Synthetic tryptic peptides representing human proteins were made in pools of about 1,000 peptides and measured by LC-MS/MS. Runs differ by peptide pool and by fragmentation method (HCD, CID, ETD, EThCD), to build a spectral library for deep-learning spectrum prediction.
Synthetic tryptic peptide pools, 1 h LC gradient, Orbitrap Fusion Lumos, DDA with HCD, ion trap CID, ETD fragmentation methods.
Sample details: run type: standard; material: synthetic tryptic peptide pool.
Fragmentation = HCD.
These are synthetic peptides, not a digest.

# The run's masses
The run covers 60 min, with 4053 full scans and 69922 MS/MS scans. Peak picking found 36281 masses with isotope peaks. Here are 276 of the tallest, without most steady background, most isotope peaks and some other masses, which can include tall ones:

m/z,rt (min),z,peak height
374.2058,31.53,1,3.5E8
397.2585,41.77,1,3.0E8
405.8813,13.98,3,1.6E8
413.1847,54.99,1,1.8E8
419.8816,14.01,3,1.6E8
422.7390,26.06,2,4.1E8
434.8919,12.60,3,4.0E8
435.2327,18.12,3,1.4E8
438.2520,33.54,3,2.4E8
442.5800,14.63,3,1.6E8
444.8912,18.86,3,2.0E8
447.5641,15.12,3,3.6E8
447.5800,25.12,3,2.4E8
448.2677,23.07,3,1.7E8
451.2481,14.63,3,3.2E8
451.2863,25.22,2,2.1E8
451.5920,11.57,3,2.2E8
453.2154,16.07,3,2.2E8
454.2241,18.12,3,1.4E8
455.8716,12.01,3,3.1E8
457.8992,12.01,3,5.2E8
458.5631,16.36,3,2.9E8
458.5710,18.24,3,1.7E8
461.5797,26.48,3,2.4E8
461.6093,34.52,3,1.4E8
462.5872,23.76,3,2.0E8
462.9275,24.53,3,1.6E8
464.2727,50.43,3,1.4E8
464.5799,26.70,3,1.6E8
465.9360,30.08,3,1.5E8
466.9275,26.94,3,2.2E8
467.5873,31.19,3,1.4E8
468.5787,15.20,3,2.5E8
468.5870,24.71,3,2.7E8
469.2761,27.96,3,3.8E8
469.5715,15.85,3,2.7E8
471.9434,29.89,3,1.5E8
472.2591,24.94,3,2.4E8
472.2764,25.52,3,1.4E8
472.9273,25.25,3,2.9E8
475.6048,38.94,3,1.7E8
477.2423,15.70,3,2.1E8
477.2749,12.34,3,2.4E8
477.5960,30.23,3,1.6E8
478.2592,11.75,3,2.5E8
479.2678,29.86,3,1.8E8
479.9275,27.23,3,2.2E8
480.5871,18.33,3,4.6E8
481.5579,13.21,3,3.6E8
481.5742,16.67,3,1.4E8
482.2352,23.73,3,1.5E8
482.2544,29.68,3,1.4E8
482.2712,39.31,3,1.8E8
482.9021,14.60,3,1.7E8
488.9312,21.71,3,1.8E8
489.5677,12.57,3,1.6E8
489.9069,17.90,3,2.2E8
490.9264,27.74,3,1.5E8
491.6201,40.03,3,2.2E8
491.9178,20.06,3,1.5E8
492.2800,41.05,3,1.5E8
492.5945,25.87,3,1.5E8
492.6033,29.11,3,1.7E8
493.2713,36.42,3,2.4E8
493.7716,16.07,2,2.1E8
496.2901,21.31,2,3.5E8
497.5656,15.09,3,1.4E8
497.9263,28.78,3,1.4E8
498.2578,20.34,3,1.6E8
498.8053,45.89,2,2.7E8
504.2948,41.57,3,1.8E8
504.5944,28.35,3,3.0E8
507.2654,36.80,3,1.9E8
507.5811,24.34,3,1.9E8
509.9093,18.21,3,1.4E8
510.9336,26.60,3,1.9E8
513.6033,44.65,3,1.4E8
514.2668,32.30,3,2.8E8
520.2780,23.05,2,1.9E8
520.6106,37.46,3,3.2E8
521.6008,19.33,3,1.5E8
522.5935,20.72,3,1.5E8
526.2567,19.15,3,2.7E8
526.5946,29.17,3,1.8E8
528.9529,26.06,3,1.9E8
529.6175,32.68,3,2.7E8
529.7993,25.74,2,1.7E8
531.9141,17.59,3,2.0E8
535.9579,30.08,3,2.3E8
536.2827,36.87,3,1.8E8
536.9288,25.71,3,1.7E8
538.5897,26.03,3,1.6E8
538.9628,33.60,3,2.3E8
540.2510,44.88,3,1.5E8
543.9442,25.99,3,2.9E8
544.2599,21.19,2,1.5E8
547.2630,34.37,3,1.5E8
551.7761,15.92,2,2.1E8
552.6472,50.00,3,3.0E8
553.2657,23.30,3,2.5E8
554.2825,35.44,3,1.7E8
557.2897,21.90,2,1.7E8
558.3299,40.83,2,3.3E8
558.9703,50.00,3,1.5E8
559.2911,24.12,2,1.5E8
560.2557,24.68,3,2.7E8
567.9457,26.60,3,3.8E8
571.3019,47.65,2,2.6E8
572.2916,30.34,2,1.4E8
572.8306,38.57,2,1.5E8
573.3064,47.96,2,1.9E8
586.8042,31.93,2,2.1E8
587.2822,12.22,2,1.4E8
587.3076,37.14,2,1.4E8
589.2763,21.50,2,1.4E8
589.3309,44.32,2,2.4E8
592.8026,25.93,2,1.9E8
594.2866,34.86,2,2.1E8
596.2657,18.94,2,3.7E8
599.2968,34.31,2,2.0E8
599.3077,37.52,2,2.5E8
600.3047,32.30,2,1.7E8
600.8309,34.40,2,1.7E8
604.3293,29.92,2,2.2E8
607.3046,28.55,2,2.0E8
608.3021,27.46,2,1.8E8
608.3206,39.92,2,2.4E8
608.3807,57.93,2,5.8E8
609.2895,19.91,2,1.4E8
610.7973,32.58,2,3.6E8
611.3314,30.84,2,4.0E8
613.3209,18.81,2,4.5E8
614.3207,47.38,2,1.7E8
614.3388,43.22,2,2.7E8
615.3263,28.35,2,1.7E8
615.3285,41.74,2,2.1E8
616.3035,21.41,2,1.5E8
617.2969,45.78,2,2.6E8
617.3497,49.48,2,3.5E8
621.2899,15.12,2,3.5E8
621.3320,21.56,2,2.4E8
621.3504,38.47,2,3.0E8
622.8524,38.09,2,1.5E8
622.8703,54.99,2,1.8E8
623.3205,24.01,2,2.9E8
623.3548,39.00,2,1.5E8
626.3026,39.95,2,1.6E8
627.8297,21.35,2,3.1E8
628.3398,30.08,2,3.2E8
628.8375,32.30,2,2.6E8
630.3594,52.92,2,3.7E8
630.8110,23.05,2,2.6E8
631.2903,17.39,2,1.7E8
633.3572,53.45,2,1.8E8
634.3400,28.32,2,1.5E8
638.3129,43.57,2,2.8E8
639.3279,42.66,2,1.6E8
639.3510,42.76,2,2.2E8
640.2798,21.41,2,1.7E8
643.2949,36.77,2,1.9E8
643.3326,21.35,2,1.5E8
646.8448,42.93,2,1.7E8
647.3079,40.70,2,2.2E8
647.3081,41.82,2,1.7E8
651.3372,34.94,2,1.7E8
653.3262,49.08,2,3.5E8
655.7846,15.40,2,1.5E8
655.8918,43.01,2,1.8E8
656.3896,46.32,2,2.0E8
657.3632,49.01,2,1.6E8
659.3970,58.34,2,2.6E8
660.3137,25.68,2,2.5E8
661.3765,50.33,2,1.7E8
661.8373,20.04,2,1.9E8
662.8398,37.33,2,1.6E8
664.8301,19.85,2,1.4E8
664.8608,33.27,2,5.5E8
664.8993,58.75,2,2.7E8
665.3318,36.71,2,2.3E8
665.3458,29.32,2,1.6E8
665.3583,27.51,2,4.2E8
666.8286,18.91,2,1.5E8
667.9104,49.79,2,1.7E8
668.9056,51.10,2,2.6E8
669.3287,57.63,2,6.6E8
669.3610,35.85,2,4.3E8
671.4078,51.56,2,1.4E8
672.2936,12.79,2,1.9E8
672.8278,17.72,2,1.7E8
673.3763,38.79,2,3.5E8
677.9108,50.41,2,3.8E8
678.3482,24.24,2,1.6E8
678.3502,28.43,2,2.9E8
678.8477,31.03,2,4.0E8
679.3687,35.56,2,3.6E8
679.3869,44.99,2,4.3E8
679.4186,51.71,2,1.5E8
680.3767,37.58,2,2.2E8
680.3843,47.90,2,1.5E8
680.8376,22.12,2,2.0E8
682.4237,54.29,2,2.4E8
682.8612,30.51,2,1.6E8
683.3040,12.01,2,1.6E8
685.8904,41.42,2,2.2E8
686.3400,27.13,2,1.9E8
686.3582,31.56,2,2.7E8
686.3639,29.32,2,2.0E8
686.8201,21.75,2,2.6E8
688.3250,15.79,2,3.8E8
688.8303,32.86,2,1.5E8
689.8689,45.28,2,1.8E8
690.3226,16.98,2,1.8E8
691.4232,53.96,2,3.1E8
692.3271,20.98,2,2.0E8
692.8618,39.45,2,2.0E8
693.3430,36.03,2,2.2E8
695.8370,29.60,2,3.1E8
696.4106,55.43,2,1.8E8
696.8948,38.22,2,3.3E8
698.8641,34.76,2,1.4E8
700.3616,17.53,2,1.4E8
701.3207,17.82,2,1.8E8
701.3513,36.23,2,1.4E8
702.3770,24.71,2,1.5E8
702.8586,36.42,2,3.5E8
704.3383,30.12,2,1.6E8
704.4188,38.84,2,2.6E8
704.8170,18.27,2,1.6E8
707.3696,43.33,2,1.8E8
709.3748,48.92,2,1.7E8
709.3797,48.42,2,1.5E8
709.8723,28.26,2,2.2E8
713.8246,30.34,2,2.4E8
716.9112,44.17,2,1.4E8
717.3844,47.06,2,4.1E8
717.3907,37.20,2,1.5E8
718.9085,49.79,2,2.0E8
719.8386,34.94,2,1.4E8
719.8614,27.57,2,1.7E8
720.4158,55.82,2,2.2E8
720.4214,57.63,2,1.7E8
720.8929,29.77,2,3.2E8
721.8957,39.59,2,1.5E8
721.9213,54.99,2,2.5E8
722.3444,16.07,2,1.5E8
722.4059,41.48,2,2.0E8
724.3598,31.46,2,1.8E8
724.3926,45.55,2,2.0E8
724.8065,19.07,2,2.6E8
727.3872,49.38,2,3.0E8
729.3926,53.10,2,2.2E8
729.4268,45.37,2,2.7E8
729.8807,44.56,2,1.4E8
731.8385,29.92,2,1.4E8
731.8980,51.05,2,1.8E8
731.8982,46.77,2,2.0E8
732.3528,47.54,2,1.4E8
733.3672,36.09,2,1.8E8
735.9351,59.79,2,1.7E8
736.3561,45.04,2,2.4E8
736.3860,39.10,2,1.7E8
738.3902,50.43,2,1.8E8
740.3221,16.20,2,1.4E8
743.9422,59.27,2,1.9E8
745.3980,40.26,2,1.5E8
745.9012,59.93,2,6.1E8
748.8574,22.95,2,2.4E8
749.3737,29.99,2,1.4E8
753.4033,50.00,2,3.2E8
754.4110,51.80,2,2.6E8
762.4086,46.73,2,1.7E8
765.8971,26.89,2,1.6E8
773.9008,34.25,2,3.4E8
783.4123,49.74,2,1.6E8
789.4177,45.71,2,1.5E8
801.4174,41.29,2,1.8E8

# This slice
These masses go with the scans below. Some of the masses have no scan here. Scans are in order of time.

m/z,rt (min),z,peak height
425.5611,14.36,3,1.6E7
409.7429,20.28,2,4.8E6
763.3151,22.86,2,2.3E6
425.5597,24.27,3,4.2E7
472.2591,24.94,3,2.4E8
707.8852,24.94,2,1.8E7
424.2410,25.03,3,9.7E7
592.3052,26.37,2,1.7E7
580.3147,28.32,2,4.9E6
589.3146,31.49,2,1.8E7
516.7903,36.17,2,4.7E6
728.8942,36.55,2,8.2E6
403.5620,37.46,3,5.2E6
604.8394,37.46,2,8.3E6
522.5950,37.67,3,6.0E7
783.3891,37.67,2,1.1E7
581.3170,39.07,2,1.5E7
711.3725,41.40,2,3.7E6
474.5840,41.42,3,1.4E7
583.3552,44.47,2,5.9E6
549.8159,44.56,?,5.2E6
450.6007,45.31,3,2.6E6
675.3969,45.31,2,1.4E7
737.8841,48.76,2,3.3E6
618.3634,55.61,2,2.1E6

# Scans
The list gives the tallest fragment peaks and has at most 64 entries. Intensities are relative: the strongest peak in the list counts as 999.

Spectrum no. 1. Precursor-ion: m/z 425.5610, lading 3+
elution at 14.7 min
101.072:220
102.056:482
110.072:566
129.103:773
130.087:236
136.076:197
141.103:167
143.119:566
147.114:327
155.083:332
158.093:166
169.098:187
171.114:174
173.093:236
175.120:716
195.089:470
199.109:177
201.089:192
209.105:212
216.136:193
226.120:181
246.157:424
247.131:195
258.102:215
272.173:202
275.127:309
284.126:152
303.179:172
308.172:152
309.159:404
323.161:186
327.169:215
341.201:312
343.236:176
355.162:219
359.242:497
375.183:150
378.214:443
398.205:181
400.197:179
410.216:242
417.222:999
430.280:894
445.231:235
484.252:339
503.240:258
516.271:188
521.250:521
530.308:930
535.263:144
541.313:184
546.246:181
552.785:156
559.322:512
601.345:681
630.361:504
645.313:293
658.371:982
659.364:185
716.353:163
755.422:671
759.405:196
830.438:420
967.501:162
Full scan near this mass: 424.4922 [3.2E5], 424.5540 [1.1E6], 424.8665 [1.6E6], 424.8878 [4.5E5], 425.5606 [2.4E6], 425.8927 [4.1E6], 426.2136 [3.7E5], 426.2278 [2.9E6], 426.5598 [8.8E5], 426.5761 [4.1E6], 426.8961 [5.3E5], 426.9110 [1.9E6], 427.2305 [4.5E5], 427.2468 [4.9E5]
Peptide call: AVHHAEAEALAR, near certain
Matched peaks:
175.120	y1
246.157	y2
359.242	y3
430.280	y4
559.322	y5
630.361	y6
759.405	y7
830.438	y8
967.501	y9
484.252	y9 2+
552.785	y10 2+
171.114	b2
308.172	b3
445.231	b4
516.271	b5
645.313	b6
323.161	b6 2+
716.353	b7
158.093	y1-NH3
541.313	y5-H2O
143.119	a2
102.056	immonium E
110.072	immonium H

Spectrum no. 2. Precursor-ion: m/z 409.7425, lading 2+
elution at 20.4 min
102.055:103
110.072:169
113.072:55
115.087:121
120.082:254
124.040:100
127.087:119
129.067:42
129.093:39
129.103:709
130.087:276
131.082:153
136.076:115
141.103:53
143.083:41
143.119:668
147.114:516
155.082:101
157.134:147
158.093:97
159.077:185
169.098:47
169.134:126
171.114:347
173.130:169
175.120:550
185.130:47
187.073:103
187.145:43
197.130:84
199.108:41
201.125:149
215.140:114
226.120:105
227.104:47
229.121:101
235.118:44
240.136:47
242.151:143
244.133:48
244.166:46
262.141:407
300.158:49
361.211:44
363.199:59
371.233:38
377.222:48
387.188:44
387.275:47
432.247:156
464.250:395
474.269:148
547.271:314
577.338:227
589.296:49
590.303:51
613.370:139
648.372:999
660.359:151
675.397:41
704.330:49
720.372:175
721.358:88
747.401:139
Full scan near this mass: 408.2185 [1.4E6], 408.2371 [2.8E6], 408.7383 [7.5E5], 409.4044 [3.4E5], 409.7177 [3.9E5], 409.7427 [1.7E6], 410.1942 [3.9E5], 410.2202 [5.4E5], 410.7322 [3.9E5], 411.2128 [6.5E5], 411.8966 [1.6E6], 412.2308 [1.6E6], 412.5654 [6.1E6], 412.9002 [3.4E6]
Peptide call: AVALTTSR, near certain
Matched peaks:
175.120	y1
363.199	y3
464.250	y4
577.338	y5
648.372	y6
171.114	b2
242.151	b3
158.093	y1-NH3
143.119	a2

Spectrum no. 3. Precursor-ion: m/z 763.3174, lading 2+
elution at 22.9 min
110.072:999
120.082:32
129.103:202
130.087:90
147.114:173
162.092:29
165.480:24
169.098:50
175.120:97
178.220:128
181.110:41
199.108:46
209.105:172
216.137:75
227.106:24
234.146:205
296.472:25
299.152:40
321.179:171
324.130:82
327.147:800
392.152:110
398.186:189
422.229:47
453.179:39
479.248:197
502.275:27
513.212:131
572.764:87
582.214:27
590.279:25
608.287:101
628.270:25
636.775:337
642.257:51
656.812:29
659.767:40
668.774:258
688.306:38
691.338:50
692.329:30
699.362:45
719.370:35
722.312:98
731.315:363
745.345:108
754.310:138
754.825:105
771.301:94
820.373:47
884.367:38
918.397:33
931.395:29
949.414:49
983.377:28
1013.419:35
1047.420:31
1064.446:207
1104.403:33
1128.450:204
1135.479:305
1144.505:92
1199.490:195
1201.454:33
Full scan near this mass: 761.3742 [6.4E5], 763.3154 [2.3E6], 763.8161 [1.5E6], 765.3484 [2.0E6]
Peptide call: (+42.01)-FHADEEM(+15.99)EGTSSK, very likely
Matched peaks:
147.114	y1
234.146	y2
321.179	y3
422.229	y4
479.248	y5
608.287	y6
884.367	y8
1013.419	y9
1128.450	y10
1199.490	y11
668.774	y12 2+
327.147	b2
398.186	b3
513.212	b4
642.257	b5
771.301	b6
1104.403	b9
129.103	y1-H2O
130.087	y1-NH3
216.137	y2-H2O
590.279	y6-H2O
691.338	y7-CH4SO
820.373	y8-CH4SO
949.414	y9-CH4SO
1064.446	y10-CH4SO
1135.479	y11-CH4SO
636.775	y12-CH4SO 2+
659.767	y12-H2O 2+
983.377	b8-CH4SO
162.092	a1
299.152	a2
731.315	p-CH4SO 2+
754.310	p-H2O 2+
181.110	internal-HA-CO
209.105	internal-HA
324.130	internal-HAD
453.179	internal-HADE
110.072	immonium H
120.082	immonium F
692.329	y7-CH4SO iso1

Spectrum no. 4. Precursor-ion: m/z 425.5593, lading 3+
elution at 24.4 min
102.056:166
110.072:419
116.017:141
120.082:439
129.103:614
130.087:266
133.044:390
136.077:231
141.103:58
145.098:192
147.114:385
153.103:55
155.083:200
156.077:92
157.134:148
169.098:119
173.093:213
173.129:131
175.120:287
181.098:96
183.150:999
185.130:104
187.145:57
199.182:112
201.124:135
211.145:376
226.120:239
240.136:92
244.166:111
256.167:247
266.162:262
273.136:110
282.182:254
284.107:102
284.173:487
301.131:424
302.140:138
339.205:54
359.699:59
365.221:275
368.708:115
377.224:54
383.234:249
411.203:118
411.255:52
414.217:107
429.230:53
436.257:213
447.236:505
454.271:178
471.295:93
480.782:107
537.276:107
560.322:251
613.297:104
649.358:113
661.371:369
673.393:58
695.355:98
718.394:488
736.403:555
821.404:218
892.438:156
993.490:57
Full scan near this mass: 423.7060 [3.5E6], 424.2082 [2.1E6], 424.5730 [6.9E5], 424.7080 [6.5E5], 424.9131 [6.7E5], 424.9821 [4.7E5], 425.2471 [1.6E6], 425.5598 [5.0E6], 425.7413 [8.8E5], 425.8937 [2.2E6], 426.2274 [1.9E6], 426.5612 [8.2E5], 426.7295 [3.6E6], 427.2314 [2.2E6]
Peptide call: PIATAC(+57.02)TIYHK, near certain
Matched peaks:
147.114	y1
284.173	y2
447.236	y3
560.322	y4
661.371	y5
821.404	y6
411.203	y6 2+
892.438	y7
993.490	y8
211.145	b2
282.182	b3
383.234	b4
454.271	b5
129.103	y1-H2O
130.087	y1-NH3
266.162	y2-H2O
429.230	y3-H2O
365.221	b4-H2O
436.257	b5-H2O
183.150	a2
145.098	internal-AT-CO
155.083	internal-AT-H2O
157.134	internal-IA-CO
173.093	internal-AT
185.130	internal-IA
273.136	internal-YH-CO
301.131	internal-YH
414.217	internal-IYH
110.072	immonium H
133.044	immonium C(cam)
136.077	immonium Y
302.140	internal-YH iso1

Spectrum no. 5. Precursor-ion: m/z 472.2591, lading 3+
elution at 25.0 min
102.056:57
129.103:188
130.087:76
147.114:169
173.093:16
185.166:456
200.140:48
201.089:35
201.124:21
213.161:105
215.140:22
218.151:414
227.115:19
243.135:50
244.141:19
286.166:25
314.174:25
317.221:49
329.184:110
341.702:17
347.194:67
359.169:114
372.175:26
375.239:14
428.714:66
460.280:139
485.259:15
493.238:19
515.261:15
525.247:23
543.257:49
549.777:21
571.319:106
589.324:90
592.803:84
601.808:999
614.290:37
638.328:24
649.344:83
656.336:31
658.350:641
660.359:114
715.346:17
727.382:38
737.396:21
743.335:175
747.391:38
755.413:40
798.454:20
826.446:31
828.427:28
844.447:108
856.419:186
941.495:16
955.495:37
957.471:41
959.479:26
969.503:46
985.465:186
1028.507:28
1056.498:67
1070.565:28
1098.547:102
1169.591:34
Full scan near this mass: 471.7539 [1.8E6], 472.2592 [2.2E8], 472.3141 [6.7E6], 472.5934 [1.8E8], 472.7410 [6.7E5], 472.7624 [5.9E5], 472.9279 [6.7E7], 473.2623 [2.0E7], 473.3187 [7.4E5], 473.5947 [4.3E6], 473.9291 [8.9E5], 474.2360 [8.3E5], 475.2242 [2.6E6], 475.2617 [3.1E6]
Peptide call: VLSRDPSAELEAK, near certain
Matched peaks:
147.114	y1
218.151	y2
347.194	y3
460.280	y4
589.324	y5
660.359	y6
747.391	y7
844.447	y8
959.479	y9
601.808	y11 2+
658.350	y12 2+
213.161	b2
571.319	b5
286.166	b5 2+
755.413	b7
826.446	b8
955.495	b9
129.103	y1-H2O
130.087	y1-NH3
200.140	y2-H2O
201.124	y2-NH3
329.184	y3-H2O
1098.547	y10-NH3
549.777	y10-NH3 2+
592.803	y11-H2O 2+
649.344	y12-H2O 2+
737.396	b7-H2O
185.166	a2
798.454	a8
173.093	internal-AE-CO
201.089	internal-AE
215.140	internal-EL-CO
243.135	internal-EL
244.141	internal-SR
314.174	internal-AEL
359.169	internal-SRD
372.175	internal-ELE
102.056	immonium E

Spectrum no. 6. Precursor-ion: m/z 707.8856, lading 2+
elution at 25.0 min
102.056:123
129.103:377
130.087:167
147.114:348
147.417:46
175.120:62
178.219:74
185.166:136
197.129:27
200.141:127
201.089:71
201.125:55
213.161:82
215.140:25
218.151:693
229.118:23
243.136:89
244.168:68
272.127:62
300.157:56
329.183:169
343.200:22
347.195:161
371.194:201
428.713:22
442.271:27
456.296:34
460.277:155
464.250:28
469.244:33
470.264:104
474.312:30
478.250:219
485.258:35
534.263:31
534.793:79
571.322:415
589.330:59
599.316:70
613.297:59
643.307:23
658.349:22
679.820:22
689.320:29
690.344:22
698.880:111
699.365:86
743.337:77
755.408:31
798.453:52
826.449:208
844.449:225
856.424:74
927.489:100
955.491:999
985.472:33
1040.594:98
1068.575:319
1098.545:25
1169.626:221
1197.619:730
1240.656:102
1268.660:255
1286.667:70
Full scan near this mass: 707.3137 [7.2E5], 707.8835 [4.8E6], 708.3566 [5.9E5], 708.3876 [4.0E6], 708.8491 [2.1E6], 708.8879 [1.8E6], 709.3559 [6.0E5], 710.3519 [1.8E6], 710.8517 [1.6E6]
Same neutral mass as scan 5, in a different charge state and at about the same time. Recurring here: that scan's b9, y1, y2, y3, y4, y5, y8 and y12 2+.
Peptide call: VLSRDPSAELEAK, near certain
Matched peaks:
147.114	y1
218.151	y2
347.195	y3
460.277	y4
589.330	y5
844.449	y8
658.349	y12 2+
213.161	b2
456.296	b4
571.322	b5
755.408	b7
826.449	b8
955.491	b9
478.250	b9 2+
1068.575	b10
534.793	b10 2+
1197.619	b11
599.316	b11 2+
1268.660	b12
129.103	y1-H2O
130.087	y1-NH3
200.141	y2-H2O
201.125	y2-NH3
329.183	y3-H2O
442.271	y4-H2O
1098.545	y10-NH3
469.244	b9-H2O 2+
185.166	a2
798.453	a8
927.489	a9
1040.594	a10
1169.626	a11
1240.656	a12
698.880	p-H2O 2+
699.365	p-NH3 2+
201.089	internal-AE
215.140	internal-EL-CO
243.136	internal-EL
102.056	immonium E

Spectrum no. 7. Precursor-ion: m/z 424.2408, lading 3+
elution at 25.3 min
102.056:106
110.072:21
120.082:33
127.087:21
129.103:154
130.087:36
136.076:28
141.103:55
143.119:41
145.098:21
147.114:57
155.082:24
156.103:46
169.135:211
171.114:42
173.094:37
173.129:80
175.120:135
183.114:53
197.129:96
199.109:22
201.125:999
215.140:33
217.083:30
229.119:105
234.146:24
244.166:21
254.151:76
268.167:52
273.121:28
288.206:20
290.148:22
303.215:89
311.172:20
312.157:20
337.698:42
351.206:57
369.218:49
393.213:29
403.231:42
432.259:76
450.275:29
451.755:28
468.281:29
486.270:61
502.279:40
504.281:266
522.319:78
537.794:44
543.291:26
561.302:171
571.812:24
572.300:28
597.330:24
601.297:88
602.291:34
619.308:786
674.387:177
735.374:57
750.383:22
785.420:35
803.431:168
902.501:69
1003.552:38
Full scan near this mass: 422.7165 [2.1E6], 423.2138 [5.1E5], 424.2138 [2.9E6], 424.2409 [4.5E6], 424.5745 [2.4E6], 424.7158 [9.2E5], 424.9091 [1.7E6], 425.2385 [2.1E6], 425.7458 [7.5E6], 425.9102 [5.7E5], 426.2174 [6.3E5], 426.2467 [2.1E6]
Peptide call: PVATVELEEKR, near certain
Matched peaks:
175.120	y1
303.215	y2
432.259	y3
561.302	y4
674.387	y5
337.698	y5 2+
803.431	y6
902.501	y7
451.755	y7 2+
1003.552	y8
502.279	y8 2+
537.794	y9 2+
197.129	b2
268.167	b3
369.218	b4
468.281	b5
597.330	b6
543.291	y4-H2O
785.420	y6-H2O
393.213	y6-H2O 2+
351.206	b4-H2O
450.275	b5-H2O
169.135	a2
102.056	immonium E

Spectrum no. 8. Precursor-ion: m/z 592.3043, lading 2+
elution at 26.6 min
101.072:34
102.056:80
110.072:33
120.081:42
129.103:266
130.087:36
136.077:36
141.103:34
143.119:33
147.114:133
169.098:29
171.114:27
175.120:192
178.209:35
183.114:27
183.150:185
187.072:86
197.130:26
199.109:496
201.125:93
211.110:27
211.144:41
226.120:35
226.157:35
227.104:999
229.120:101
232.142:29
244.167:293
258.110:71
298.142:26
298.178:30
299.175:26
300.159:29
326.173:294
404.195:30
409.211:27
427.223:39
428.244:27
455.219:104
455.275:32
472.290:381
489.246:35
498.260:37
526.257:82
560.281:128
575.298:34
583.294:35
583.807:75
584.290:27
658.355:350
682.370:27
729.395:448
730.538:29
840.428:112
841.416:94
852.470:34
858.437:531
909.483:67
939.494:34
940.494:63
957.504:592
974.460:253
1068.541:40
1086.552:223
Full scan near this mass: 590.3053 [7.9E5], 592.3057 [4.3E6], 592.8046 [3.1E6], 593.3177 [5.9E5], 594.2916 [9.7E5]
Peptide call: PEVEAGEPSLR, near certain
Matched peaks:
175.120	y1
472.290	y4
658.355	y6
729.395	y7
858.437	y8
957.504	y9
1086.552	y10
227.104	b2
326.173	b3
455.219	b4
526.257	b5
840.428	y8-H2O
841.416	y8-NH3
939.494	y9-H2O
940.494	y9-NH3
1068.541	y10-H2O
199.109	a2
298.178	a3
427.223	a4
498.260	a5
183.114	internal-SL-H2O
187.072	internal-GE
201.125	internal-SL
211.110	internal-EV-H2O
229.120	internal-EV
258.110	internal-EAG
300.159	internal-VEA
102.056	immonium E

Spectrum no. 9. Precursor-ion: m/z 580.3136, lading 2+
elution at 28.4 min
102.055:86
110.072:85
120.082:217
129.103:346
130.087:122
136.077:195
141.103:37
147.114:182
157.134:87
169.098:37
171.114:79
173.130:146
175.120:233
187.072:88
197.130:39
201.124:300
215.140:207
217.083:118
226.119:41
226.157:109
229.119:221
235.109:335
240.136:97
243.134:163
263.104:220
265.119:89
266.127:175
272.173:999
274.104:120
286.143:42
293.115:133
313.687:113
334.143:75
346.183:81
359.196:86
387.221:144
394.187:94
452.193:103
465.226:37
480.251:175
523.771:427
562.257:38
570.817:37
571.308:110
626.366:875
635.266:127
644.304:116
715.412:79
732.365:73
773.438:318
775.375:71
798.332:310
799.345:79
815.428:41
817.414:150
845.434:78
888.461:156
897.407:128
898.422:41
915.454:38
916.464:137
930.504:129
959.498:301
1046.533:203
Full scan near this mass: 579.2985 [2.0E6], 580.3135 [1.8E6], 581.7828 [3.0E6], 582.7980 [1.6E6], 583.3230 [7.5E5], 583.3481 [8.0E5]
Peptide call: LSGEFPKEPR, near certain
Matched peaks:
175.120	y1
272.173	y2
626.366	y5
313.687	y5 2+
773.438	y6
387.221	y6 2+
959.498	y8
480.251	y8 2+
1046.533	y9
523.771	y9 2+
201.124	b2
240.136	b3-H2O
173.130	a2
571.308	p-H2O 2+
187.072	internal-GE
226.157	internal-PK
274.104	internal-SGE
334.143	internal-GEF
102.055	immonium E
120.082	immonium F

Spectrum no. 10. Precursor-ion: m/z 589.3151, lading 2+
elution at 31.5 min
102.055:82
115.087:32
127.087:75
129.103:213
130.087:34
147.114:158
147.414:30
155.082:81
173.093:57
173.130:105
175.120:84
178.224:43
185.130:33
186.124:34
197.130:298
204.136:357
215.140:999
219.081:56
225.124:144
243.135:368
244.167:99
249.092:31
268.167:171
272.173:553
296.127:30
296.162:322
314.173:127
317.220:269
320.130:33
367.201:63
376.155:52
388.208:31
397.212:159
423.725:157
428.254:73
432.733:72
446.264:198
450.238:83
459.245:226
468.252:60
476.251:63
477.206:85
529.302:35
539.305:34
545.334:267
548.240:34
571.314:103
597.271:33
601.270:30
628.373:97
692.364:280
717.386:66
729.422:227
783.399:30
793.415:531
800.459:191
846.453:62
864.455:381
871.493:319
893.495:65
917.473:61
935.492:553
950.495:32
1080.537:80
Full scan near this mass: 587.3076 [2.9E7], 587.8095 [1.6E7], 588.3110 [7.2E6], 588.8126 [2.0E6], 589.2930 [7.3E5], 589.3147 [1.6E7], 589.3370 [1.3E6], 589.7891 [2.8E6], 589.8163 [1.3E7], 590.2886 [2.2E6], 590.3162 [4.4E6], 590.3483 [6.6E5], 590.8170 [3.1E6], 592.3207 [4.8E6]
Peptide call: ELAATM(+15.99)VELGK, near certain
Matched peaks:
147.114	y1
204.136	y2
317.220	y3
446.264	y4
545.334	y5
692.364	y6
793.415	y7
397.212	y7 2+
864.455	y8
432.733	y8 2+
935.492	y9
468.252	y9 2+
243.135	b2
314.173	b3
129.103	y1-H2O
130.087	y1-NH3
186.124	y2-H2O
428.254	y4-H2O
628.373	y6-CH4SO
729.422	y7-CH4SO
388.208	y7-H2O 2+
800.459	y8-CH4SO
846.453	y8-H2O
423.725	y8-H2O 2+
871.493	y9-CH4SO
917.473	y9-H2O
459.245	y9-H2O 2+
225.124	b2-H2O
296.162	b3-H2O
367.201	b4-H2O
102.055	a1
215.140	a2
155.082	internal-AT-H2O
173.093	internal-AT
185.130	internal-LA
249.092	internal-TM(+15.99)
320.130	internal-ATM(+15.99)
376.155	internal-M(+15.99)VE
477.206	internal-TM(+15.99)VE

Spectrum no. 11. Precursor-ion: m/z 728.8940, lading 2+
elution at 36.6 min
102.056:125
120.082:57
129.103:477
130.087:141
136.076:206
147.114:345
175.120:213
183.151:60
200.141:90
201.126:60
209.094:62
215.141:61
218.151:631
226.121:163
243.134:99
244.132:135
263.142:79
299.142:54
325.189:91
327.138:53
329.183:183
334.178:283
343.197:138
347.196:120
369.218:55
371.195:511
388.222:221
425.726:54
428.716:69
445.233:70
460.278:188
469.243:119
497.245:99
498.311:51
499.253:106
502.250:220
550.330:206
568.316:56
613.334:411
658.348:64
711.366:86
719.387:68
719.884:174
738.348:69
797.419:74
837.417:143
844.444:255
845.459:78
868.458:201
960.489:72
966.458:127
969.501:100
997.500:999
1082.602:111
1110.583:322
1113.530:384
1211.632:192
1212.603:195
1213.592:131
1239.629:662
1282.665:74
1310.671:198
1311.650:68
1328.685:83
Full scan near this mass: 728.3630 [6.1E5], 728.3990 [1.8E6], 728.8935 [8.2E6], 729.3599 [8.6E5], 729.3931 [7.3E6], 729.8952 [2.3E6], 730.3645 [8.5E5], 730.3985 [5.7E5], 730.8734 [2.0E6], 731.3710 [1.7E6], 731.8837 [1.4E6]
Against scan 6, the neutral mass is about 42.02 Da heavier. Shared peaks include that scan's y1, y2, y3, y4, y8 and y12 2+. Shifted by that mass: scan 6's b4 to 498.311, b5 to 613.334, b7 to 797.419, b8 to 868.458, b9 to 997.500.
Peptide call: (+42.01)-VLSRDPSAELEAK, very likely
Matched peaks:
147.114	y1
218.151	y2
347.196	y3
460.278	y4
844.444	y8
658.348	y12 2+
498.311	b4
613.334	b5
797.419	b7
868.458	b8
997.500	b9
499.253	b9 2+
1110.583	b10
1239.629	b11
1310.671	b12
129.103	y1-H2O
130.087	y1-NH3
200.141	y2-H2O
201.126	y2-NH3
329.183	y3-H2O
425.726	b8-H2O 2+
969.501	a9
1082.602	a10
1211.632	a11
1282.665	a12
719.884	p-H2O 2+
215.141	internal-EL-CO
243.134	internal-EL
102.056	immonium E
845.459	y8 iso1

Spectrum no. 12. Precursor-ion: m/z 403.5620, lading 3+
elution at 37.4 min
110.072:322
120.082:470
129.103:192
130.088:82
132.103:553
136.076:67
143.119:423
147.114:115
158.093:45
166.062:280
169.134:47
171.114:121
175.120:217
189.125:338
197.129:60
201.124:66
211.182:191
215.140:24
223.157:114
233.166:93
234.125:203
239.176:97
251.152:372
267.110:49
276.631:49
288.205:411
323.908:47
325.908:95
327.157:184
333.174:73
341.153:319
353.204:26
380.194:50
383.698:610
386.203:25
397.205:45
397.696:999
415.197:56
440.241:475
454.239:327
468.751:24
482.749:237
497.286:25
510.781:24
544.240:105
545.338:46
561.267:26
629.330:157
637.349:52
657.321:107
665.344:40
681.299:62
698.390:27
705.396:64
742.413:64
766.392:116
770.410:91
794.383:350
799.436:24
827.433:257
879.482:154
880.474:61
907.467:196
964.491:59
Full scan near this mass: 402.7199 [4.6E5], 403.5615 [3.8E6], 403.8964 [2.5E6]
Peptide call: IHEEREILGL, near certain
Matched peaks:
132.103	y1
189.125	y2
251.152	b2
380.194	b3
665.344	b5
333.174	b5 2+
794.383	b6
397.696	b6 2+
907.467	b7
454.239	b7 2+
510.781	b8 2+
171.114	y2-H2O
223.157	a2
637.349	a5
766.392	a6
879.482	a7
415.197	internal-EER
544.240	internal-EERE
110.072	immonium H
880.474	a7 iso1

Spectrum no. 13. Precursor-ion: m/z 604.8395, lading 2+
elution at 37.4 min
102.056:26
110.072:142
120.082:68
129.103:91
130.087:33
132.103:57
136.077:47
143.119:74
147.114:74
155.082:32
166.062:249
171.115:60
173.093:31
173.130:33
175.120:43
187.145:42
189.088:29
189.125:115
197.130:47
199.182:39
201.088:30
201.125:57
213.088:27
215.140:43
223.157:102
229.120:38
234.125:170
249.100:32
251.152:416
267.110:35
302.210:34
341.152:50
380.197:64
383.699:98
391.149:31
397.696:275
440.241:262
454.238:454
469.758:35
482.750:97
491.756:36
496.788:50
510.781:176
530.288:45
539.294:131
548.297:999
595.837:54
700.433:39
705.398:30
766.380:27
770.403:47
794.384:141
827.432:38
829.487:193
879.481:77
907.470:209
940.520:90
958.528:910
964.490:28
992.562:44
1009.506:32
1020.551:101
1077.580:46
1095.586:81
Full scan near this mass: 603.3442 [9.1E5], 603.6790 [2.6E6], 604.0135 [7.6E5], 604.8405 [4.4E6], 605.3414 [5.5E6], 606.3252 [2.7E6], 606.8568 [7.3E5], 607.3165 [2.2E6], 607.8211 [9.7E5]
The same neutral mass as scan 12, in a different charge state and at about the same time. Shared peaks include that scan's b3, b6, b6 2+, b7, b7 2+, b8 2+, y1 and y2.
Peptide call: IHEEREILGL, near certain
Matched peaks:
132.103	y1
189.125	y2
302.210	y3
829.487	y7
958.528	y8
1095.586	y9
548.297	y9 2+
251.152	b2
380.197	b3
794.384	b6
397.696	b6 2+
907.470	b7
454.238	b7 2+
1020.551	b8
510.781	b8 2+
1077.580	b9
539.294	b9 2+
171.115	y2-H2O
940.520	y8-H2O
530.288	b9-H2O 2+
223.157	a2
766.380	a6
879.481	a7
992.562	a8
595.837	p-H2O 2+
249.100	internal-HE-H2O
267.110	internal-HE
102.056	immonium E
110.072	immonium H

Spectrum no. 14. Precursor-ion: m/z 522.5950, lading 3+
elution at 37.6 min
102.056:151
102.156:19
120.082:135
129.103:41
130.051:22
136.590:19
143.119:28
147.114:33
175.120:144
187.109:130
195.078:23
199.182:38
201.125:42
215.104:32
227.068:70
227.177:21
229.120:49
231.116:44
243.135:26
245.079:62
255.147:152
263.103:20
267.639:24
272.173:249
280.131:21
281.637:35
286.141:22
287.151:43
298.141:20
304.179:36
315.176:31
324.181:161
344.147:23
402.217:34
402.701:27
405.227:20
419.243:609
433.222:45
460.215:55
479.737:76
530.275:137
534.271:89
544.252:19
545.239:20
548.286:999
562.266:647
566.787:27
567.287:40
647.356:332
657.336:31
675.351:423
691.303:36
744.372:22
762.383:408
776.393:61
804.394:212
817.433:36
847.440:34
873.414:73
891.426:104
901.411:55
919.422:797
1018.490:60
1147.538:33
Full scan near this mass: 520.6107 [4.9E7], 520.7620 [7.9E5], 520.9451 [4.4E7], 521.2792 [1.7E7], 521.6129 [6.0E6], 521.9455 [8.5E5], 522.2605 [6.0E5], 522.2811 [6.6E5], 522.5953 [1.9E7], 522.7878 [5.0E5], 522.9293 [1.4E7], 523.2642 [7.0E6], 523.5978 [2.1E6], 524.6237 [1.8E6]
Peptide call: FREEIEDVEFPR, near certain
Matched peaks:
175.120	y1
272.173	y2
136.590	y2 2+
419.243	y3
548.286	y4
647.356	y5
324.181	y5 2+
762.383	y6
891.426	y7
304.179	b2
433.222	b3
562.266	b4
281.637	b4 2+
675.351	b5
804.394	b6
402.701	b6 2+
919.422	b7
460.215	b7 2+
1018.490	b8
1147.538	b9
255.147	y2-NH3
402.217	y3-NH3
530.275	y4-H2O
315.176	y5-H2O 2+
744.372	y6-H2O
873.414	y7-H2O
287.151	b2-NH3
544.252	b4-H2O
545.239	b4-NH3
657.336	b5-H2O
901.411	b7-H2O
405.227	a3
534.271	a4
776.393	a6
187.109	internal-DV-CO
201.125	internal-VE-CO
215.104	internal-DV
227.068	internal-ED-H2O
229.120	internal-VE
243.135	internal-EI
245.079	internal-ED
344.147	internal-EDV
102.056	immonium E
120.082	immonium F

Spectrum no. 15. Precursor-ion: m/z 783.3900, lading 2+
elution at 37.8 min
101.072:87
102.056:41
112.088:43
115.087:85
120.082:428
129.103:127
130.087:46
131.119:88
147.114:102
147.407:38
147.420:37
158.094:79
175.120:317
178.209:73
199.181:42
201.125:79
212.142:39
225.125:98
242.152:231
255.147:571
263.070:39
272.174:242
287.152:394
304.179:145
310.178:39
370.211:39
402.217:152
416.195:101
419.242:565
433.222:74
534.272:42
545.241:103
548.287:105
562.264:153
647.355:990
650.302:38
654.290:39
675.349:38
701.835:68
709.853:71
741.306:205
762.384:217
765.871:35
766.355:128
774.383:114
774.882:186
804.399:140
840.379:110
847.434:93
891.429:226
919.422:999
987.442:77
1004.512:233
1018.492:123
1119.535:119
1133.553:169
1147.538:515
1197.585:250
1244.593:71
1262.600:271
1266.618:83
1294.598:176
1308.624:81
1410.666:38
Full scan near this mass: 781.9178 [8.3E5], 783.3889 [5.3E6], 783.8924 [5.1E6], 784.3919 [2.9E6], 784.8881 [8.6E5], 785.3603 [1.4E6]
Same neutral mass as scan 14, at another charge and at about the same time. The peaks in common include scan 14's b9, y1, y2, y3, y4, y5, y6 and y7.
Peptide call: FREEIEDVEFPR, near certain
Matched peaks:
175.120	y1
272.174	y2
419.242	y3
548.287	y4
647.355	y5
762.384	y6
891.429	y7
1004.512	y8
1133.553	y9
1262.600	y10
709.853	y11 2+
304.179	b2
433.222	b3
562.264	b4
675.349	b5
804.399	b6
919.422	b7
1018.492	b8
1147.538	b9
1294.598	b10
158.094	y1-NH3
255.147	y2-NH3
402.217	y3-NH3
1244.593	y10-H2O
287.152	b2-NH3
416.195	b3-NH3
545.241	b4-NH3
534.272	a4
1119.535	a9
1266.618	a10
774.383	p-H2O 2+
774.882	p-NH3 2+
102.056	immonium E
112.088	immonium R-NH3
120.082	immonium F

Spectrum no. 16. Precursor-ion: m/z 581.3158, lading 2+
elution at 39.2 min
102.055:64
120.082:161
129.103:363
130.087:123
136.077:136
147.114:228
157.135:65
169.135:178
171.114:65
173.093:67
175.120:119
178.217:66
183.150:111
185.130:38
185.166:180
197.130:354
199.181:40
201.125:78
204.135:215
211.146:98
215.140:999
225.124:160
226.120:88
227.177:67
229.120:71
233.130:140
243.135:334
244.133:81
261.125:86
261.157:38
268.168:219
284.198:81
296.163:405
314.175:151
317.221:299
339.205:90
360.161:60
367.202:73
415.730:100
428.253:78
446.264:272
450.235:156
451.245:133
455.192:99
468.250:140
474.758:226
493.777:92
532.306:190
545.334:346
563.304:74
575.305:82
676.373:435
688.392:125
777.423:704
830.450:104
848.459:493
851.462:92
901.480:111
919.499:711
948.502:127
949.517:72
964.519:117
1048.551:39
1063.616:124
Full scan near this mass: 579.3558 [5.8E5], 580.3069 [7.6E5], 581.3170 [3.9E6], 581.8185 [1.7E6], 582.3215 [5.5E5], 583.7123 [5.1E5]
Relative to scan 10, this peptide measures about 16.00 Da lighter. Recurring here: scan 10's b2, b3, y1, y2, y3, y4 and y5. Moved by the same mass: scan 10's y6 to 676.373, y7 to 777.423, y8 to 848.459, y9 to 919.499.
Peptide call: ELAATMVELGK, near certain
Matched peaks:
147.114	y1
204.135	y2
317.221	y3
446.264	y4
545.334	y5
676.373	y6
777.423	y7
848.459	y8
919.499	y9
243.135	b2
314.175	b3
129.103	y1-H2O
130.087	y1-NH3
428.253	y4-H2O
830.450	y8-H2O
415.730	y8-H2O 2+
901.480	y9-H2O
451.245	y9-H2O 2+
225.124	b2-H2O
296.163	b3-H2O
367.202	b4-H2O
468.250	b5-H2O
102.055	a1
215.140	a2
157.135	internal-LA-CO
171.114	internal-LG
173.093	internal-AT
185.130	internal-LA
201.125	internal-VE-CO
226.120	internal-AAT-H2O
229.120	internal-VE
244.133	internal-AAT
360.161	internal-MVE

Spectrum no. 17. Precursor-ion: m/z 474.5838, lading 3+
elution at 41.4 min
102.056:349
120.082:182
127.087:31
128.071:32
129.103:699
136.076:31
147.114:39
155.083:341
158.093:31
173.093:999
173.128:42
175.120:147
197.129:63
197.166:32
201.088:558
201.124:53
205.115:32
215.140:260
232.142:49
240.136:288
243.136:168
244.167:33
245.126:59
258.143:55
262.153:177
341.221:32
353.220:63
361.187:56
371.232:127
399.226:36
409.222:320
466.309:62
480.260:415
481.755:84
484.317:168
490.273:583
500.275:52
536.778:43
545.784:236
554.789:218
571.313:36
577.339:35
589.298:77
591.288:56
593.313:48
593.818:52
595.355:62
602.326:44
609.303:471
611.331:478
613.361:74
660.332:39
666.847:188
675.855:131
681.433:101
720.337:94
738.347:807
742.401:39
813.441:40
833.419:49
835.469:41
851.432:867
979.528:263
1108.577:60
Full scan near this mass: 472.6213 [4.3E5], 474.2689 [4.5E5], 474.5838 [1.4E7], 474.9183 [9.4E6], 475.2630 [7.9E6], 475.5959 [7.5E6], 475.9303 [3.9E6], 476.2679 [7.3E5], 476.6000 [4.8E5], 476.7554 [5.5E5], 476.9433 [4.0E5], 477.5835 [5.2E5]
Peptide call: AELEKLEEAFSR, near certain
Matched peaks:
175.120	y1
262.153	y2
409.222	y3
205.115	y3 2+
480.260	y4
609.303	y5
738.347	y6
851.432	y7
979.528	y8
490.273	y8 2+
1108.577	y9
554.789	y9 2+
611.331	y10 2+
675.855	y11 2+
201.088	b2
571.313	b5
813.441	b7
158.093	y1-NH3
245.126	y2-NH3
591.288	y5-H2O
720.337	y6-H2O
833.419	y7-H2O
481.755	y8-NH3 2+
545.784	y9-H2O 2+
602.326	y10-H2O 2+
666.847	y11-H2O 2+
173.093	a2
215.140	internal-EL-CO
240.136	internal-EK-H2O
243.136	internal-EL
258.143	internal-EK
353.220	internal-LEK-H2O
371.232	internal-LEK
484.317	internal-LEKL
500.275	internal-ELEK
102.056	immonium E
120.082	immonium F

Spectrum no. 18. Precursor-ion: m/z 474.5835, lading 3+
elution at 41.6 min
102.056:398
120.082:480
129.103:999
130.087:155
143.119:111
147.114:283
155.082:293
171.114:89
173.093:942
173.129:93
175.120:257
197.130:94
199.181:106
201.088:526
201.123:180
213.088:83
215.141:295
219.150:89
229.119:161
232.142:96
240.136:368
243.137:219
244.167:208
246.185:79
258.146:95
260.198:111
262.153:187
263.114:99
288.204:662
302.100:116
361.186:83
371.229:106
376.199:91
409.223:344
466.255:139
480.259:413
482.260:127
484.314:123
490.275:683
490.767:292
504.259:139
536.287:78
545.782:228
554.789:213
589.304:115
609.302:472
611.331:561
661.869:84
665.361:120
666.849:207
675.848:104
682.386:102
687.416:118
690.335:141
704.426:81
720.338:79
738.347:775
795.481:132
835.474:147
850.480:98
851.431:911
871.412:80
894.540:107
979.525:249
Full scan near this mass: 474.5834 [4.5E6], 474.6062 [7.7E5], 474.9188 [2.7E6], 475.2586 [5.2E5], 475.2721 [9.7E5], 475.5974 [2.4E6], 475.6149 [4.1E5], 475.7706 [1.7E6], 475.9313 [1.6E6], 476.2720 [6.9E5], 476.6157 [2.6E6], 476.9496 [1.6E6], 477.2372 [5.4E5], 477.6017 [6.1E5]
Same precursor as scan 17 and at about the same time. Shared peaks include that scan's y4, y5, y6, y7, y8, y9 2+, y10 2+ and y11 2+.
Peptide call: AELEKLEEAFSR, near certain
Matched peaks:
175.120	y1
262.153	y2
409.223	y3
480.259	y4
609.302	y5
738.347	y6
851.431	y7
979.525	y8
554.789	y9 2+
611.331	y10 2+
675.848	y11 2+
201.088	b2
720.338	y6-H2O
545.782	y9-H2O 2+
666.849	y11-H2O 2+
173.093	a2
215.141	internal-EL-CO
240.136	internal-EK-H2O
243.137	internal-EL
258.146	internal-EK
371.229	internal-LEK
484.314	internal-LEKL
102.056	immonium E
120.082	immonium F

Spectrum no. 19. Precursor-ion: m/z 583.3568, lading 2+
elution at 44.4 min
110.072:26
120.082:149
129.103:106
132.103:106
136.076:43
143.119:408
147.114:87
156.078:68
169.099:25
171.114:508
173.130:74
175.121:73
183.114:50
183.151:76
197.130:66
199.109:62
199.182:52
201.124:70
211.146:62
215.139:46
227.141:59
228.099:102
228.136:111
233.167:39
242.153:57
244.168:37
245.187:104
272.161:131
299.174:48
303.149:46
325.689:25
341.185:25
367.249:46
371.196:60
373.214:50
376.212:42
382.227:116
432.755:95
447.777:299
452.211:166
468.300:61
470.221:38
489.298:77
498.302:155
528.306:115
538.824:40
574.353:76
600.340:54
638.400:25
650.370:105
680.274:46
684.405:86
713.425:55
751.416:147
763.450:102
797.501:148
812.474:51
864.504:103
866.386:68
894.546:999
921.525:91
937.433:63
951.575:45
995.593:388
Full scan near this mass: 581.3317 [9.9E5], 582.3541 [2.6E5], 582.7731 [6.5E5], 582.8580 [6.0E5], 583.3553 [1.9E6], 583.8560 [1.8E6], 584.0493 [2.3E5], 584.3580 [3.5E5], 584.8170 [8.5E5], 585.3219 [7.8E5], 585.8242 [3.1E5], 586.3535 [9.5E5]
Peptide call: AVTPLRPGELL, near certain
Matched peaks:
132.103	y1
245.187	y2
528.306	y5
684.405	y6
894.546	y8
447.777	y8 2+
995.593	y9
498.302	y9 2+
171.114	b2
272.161	b3
638.400	b6
921.525	b9
489.298	y9-H2O 2+
538.824	y10-H2O 2+
143.119	a2
244.168	a3
574.353	p-H2O 2+
173.130	internal-VT-CO
183.114	internal-VT-H2O
183.151	internal-PL-CO
199.109	internal-TP
201.124	internal-VT
211.146	internal-PL
367.249	internal-PLR
468.300	internal-TPLR
650.370	internal-PLRPGE

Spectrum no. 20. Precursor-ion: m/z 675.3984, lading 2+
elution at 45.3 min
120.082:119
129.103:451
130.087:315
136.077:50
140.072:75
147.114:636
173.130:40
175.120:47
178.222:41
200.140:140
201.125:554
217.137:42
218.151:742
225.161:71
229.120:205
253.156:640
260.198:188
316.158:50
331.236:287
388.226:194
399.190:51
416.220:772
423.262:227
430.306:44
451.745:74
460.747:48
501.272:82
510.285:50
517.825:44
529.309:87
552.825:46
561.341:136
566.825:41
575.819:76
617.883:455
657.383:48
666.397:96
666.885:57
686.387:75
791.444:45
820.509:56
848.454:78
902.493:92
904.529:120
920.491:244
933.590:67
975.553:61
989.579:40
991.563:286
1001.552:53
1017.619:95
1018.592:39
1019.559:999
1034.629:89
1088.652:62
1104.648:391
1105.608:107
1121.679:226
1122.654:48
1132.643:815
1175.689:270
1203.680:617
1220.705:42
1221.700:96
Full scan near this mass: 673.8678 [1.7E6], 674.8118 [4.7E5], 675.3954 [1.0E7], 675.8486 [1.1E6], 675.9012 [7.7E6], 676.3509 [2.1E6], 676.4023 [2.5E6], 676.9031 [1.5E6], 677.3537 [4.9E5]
Peptide call: DLSTLRFSVLAK, near certain
Matched peaks:
147.114	y1
218.151	y2
331.236	y3
430.306	y4
820.509	y7
933.590	y8
517.825	y9 2+
1121.679	y10
561.341	y10 2+
617.883	y11 2+
229.120	b2
686.387	b6
920.491	b8
460.747	b8 2+
1019.559	b9
510.285	b9 2+
1132.643	b10
566.825	b10 2+
1203.680	b11
129.103	y1-H2O
130.087	y1-NH3
200.140	y2-H2O
1017.619	y9-NH3
1104.648	y10-NH3
552.825	y10-NH3 2+
399.190	b4-H2O
451.745	b8-H2O 2+
1001.552	b9-H2O
501.272	b9-H2O 2+
201.125	a2
991.563	a9
1175.689	a11
666.397	p-H2O 2+
666.885	p-NH3 2+
120.082	immonium F

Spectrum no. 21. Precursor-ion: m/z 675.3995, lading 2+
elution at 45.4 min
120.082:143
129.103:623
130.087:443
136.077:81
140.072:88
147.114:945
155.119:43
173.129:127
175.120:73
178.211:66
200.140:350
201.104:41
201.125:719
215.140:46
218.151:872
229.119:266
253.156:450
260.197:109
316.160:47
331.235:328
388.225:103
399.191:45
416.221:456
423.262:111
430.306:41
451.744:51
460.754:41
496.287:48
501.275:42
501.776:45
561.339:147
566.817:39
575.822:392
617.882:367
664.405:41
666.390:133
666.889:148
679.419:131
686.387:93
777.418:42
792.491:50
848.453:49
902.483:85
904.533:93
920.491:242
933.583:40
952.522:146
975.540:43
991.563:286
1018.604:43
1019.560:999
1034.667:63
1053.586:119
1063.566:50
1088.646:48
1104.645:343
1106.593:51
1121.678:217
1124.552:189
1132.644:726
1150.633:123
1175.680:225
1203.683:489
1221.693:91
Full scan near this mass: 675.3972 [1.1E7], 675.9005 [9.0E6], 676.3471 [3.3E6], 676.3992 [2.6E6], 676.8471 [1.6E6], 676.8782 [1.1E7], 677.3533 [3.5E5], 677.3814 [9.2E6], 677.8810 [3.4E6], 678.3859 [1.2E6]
Same precursor as scan 20 and at about the same time. Shared peaks include that scan's y1, y2, y3, y4, y8, y10, y10 2+ and y11 2+.
Peptide call: DLSTLRFSVLAK, near certain
Matched peaks:
147.114	y1
218.151	y2
331.235	y3
430.306	y4
664.405	y6
933.583	y8
1121.678	y10
561.339	y10 2+
617.882	y11 2+
229.119	b2
316.160	b3
686.387	b6
920.491	b8
460.754	b8 2+
1019.560	b9
1132.644	b10
566.817	b10 2+
1203.683	b11
129.103	y1-H2O
130.087	y1-NH3
200.140	y2-H2O
1104.645	y10-NH3
399.191	b4-H2O
902.483	b8-H2O
451.744	b8-H2O 2+
501.275	b9-H2O 2+
501.776	b9-NH3 2+
201.125	a2
991.563	a9
1175.680	a11
666.390	p-H2O 2+
666.889	p-NH3 2+
215.140	internal-TL
120.082	immonium F

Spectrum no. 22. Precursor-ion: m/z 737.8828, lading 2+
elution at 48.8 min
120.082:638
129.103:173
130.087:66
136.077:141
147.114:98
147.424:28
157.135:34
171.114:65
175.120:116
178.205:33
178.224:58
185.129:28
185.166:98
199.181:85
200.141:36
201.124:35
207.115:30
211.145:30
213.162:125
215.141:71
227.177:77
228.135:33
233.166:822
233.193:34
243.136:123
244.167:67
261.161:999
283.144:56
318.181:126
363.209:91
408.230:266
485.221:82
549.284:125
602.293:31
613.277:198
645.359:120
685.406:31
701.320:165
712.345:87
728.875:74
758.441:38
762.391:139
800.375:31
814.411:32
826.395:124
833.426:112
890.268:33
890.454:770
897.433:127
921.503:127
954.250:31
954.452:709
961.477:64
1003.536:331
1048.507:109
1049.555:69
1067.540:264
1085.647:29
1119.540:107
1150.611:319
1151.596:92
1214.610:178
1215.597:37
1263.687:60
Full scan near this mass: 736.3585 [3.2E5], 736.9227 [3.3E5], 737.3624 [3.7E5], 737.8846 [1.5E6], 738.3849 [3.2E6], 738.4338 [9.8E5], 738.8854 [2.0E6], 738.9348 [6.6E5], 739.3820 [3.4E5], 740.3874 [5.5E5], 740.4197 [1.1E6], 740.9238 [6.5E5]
Peptide call: FLFLGANVQYM(+15.99)R, near certain
Matched peaks:
175.120	y1
485.221	y3
613.277	y4
712.345	y5
826.395	y6
897.433	y7
954.452	y8
1067.540	y9
1214.610	y10
261.161	b2
408.230	b3
549.284	y4-CH4SO
762.391	y6-CH4SO
833.426	y7-CH4SO
890.454	y8-CH4SO
1003.536	y9-CH4SO
1150.611	y10-CH4SO
1263.687	y11-CH4SO
233.166	a2
728.875	p-H2O 2+
171.114	internal-LG
200.141	internal-VQ-CO
228.135	internal-VQ
318.181	internal-FLG
120.082	immonium F
136.077	immonium Y
1151.596	y10-CH4SO iso1
1215.597	y10 iso1

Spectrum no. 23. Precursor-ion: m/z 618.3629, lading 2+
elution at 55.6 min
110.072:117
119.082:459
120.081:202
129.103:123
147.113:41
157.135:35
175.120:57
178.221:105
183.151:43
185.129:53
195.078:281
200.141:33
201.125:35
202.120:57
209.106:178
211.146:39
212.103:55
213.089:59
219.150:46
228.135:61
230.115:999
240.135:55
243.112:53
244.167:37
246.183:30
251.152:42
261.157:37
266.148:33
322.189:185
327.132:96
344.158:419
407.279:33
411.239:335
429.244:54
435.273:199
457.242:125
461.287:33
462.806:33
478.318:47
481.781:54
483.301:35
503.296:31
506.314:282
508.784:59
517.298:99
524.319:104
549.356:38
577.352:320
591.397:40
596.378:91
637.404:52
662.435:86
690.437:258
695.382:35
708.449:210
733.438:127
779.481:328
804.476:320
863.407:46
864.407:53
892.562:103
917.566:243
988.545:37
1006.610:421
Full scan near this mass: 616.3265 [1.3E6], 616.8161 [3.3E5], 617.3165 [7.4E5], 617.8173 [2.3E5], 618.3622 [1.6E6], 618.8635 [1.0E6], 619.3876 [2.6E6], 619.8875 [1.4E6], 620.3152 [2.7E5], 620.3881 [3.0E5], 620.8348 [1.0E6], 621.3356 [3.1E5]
Peptide call: TQNLAALLHAIA, near certain
Matched peaks:
411.239	y4
524.319	y5
637.404	y6
708.449	y7
779.481	y8
892.562	y9
1006.610	y10
230.115	b2
344.158	b3
457.242	b4
481.781	b9 2+
517.298	b10 2+
185.129	y2-H2O
212.103	b2-H2O
213.089	b2-NH3
327.132	b3-NH3
695.382	b7-NH3
508.784	b10-NH3 2+
202.120	a2
429.244	a4
200.141	internal-NL-CO
209.106	internal-HA
228.135	internal-NL
243.112	internal-QN
251.152	internal-LH
322.189	internal-LHA
435.273	internal-ALLH
110.072	immonium H

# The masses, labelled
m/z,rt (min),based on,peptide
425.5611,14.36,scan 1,AVHHAEAEALAR
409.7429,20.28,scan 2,AVALTTSR
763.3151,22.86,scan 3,(+42.01)-FHADEEM(+15.99)EGTSSK
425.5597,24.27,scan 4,PIATAC(+57.02)TIYHK
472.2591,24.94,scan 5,VLSRDPSAELEAK
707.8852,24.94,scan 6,VLSRDPSAELEAK
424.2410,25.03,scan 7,PVATVELEEKR
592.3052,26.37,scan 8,PEVEAGEPSLR
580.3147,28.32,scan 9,LSGEFPKEPR
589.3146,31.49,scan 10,ELAATM(+15.99)VELGK
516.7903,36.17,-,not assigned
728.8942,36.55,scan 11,(+42.01)-VLSRDPSAELEAK
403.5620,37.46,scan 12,IHEEREILGL
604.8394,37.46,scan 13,IHEEREILGL
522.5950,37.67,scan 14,FREEIEDVEFPR
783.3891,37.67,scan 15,FREEIEDVEFPR
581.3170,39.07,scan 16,ELAATMVELGK
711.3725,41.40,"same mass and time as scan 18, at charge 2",AELEKLEEAFSR
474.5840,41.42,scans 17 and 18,AELEKLEEAFSR
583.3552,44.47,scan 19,AVTPLRPGELL
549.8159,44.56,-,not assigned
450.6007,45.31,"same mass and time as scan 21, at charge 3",DLSTLRFSVLAK
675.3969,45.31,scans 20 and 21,DLSTLRFSVLAK
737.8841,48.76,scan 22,FLFLGANVQYM(+15.99)R
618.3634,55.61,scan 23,TQNLAALLHAIA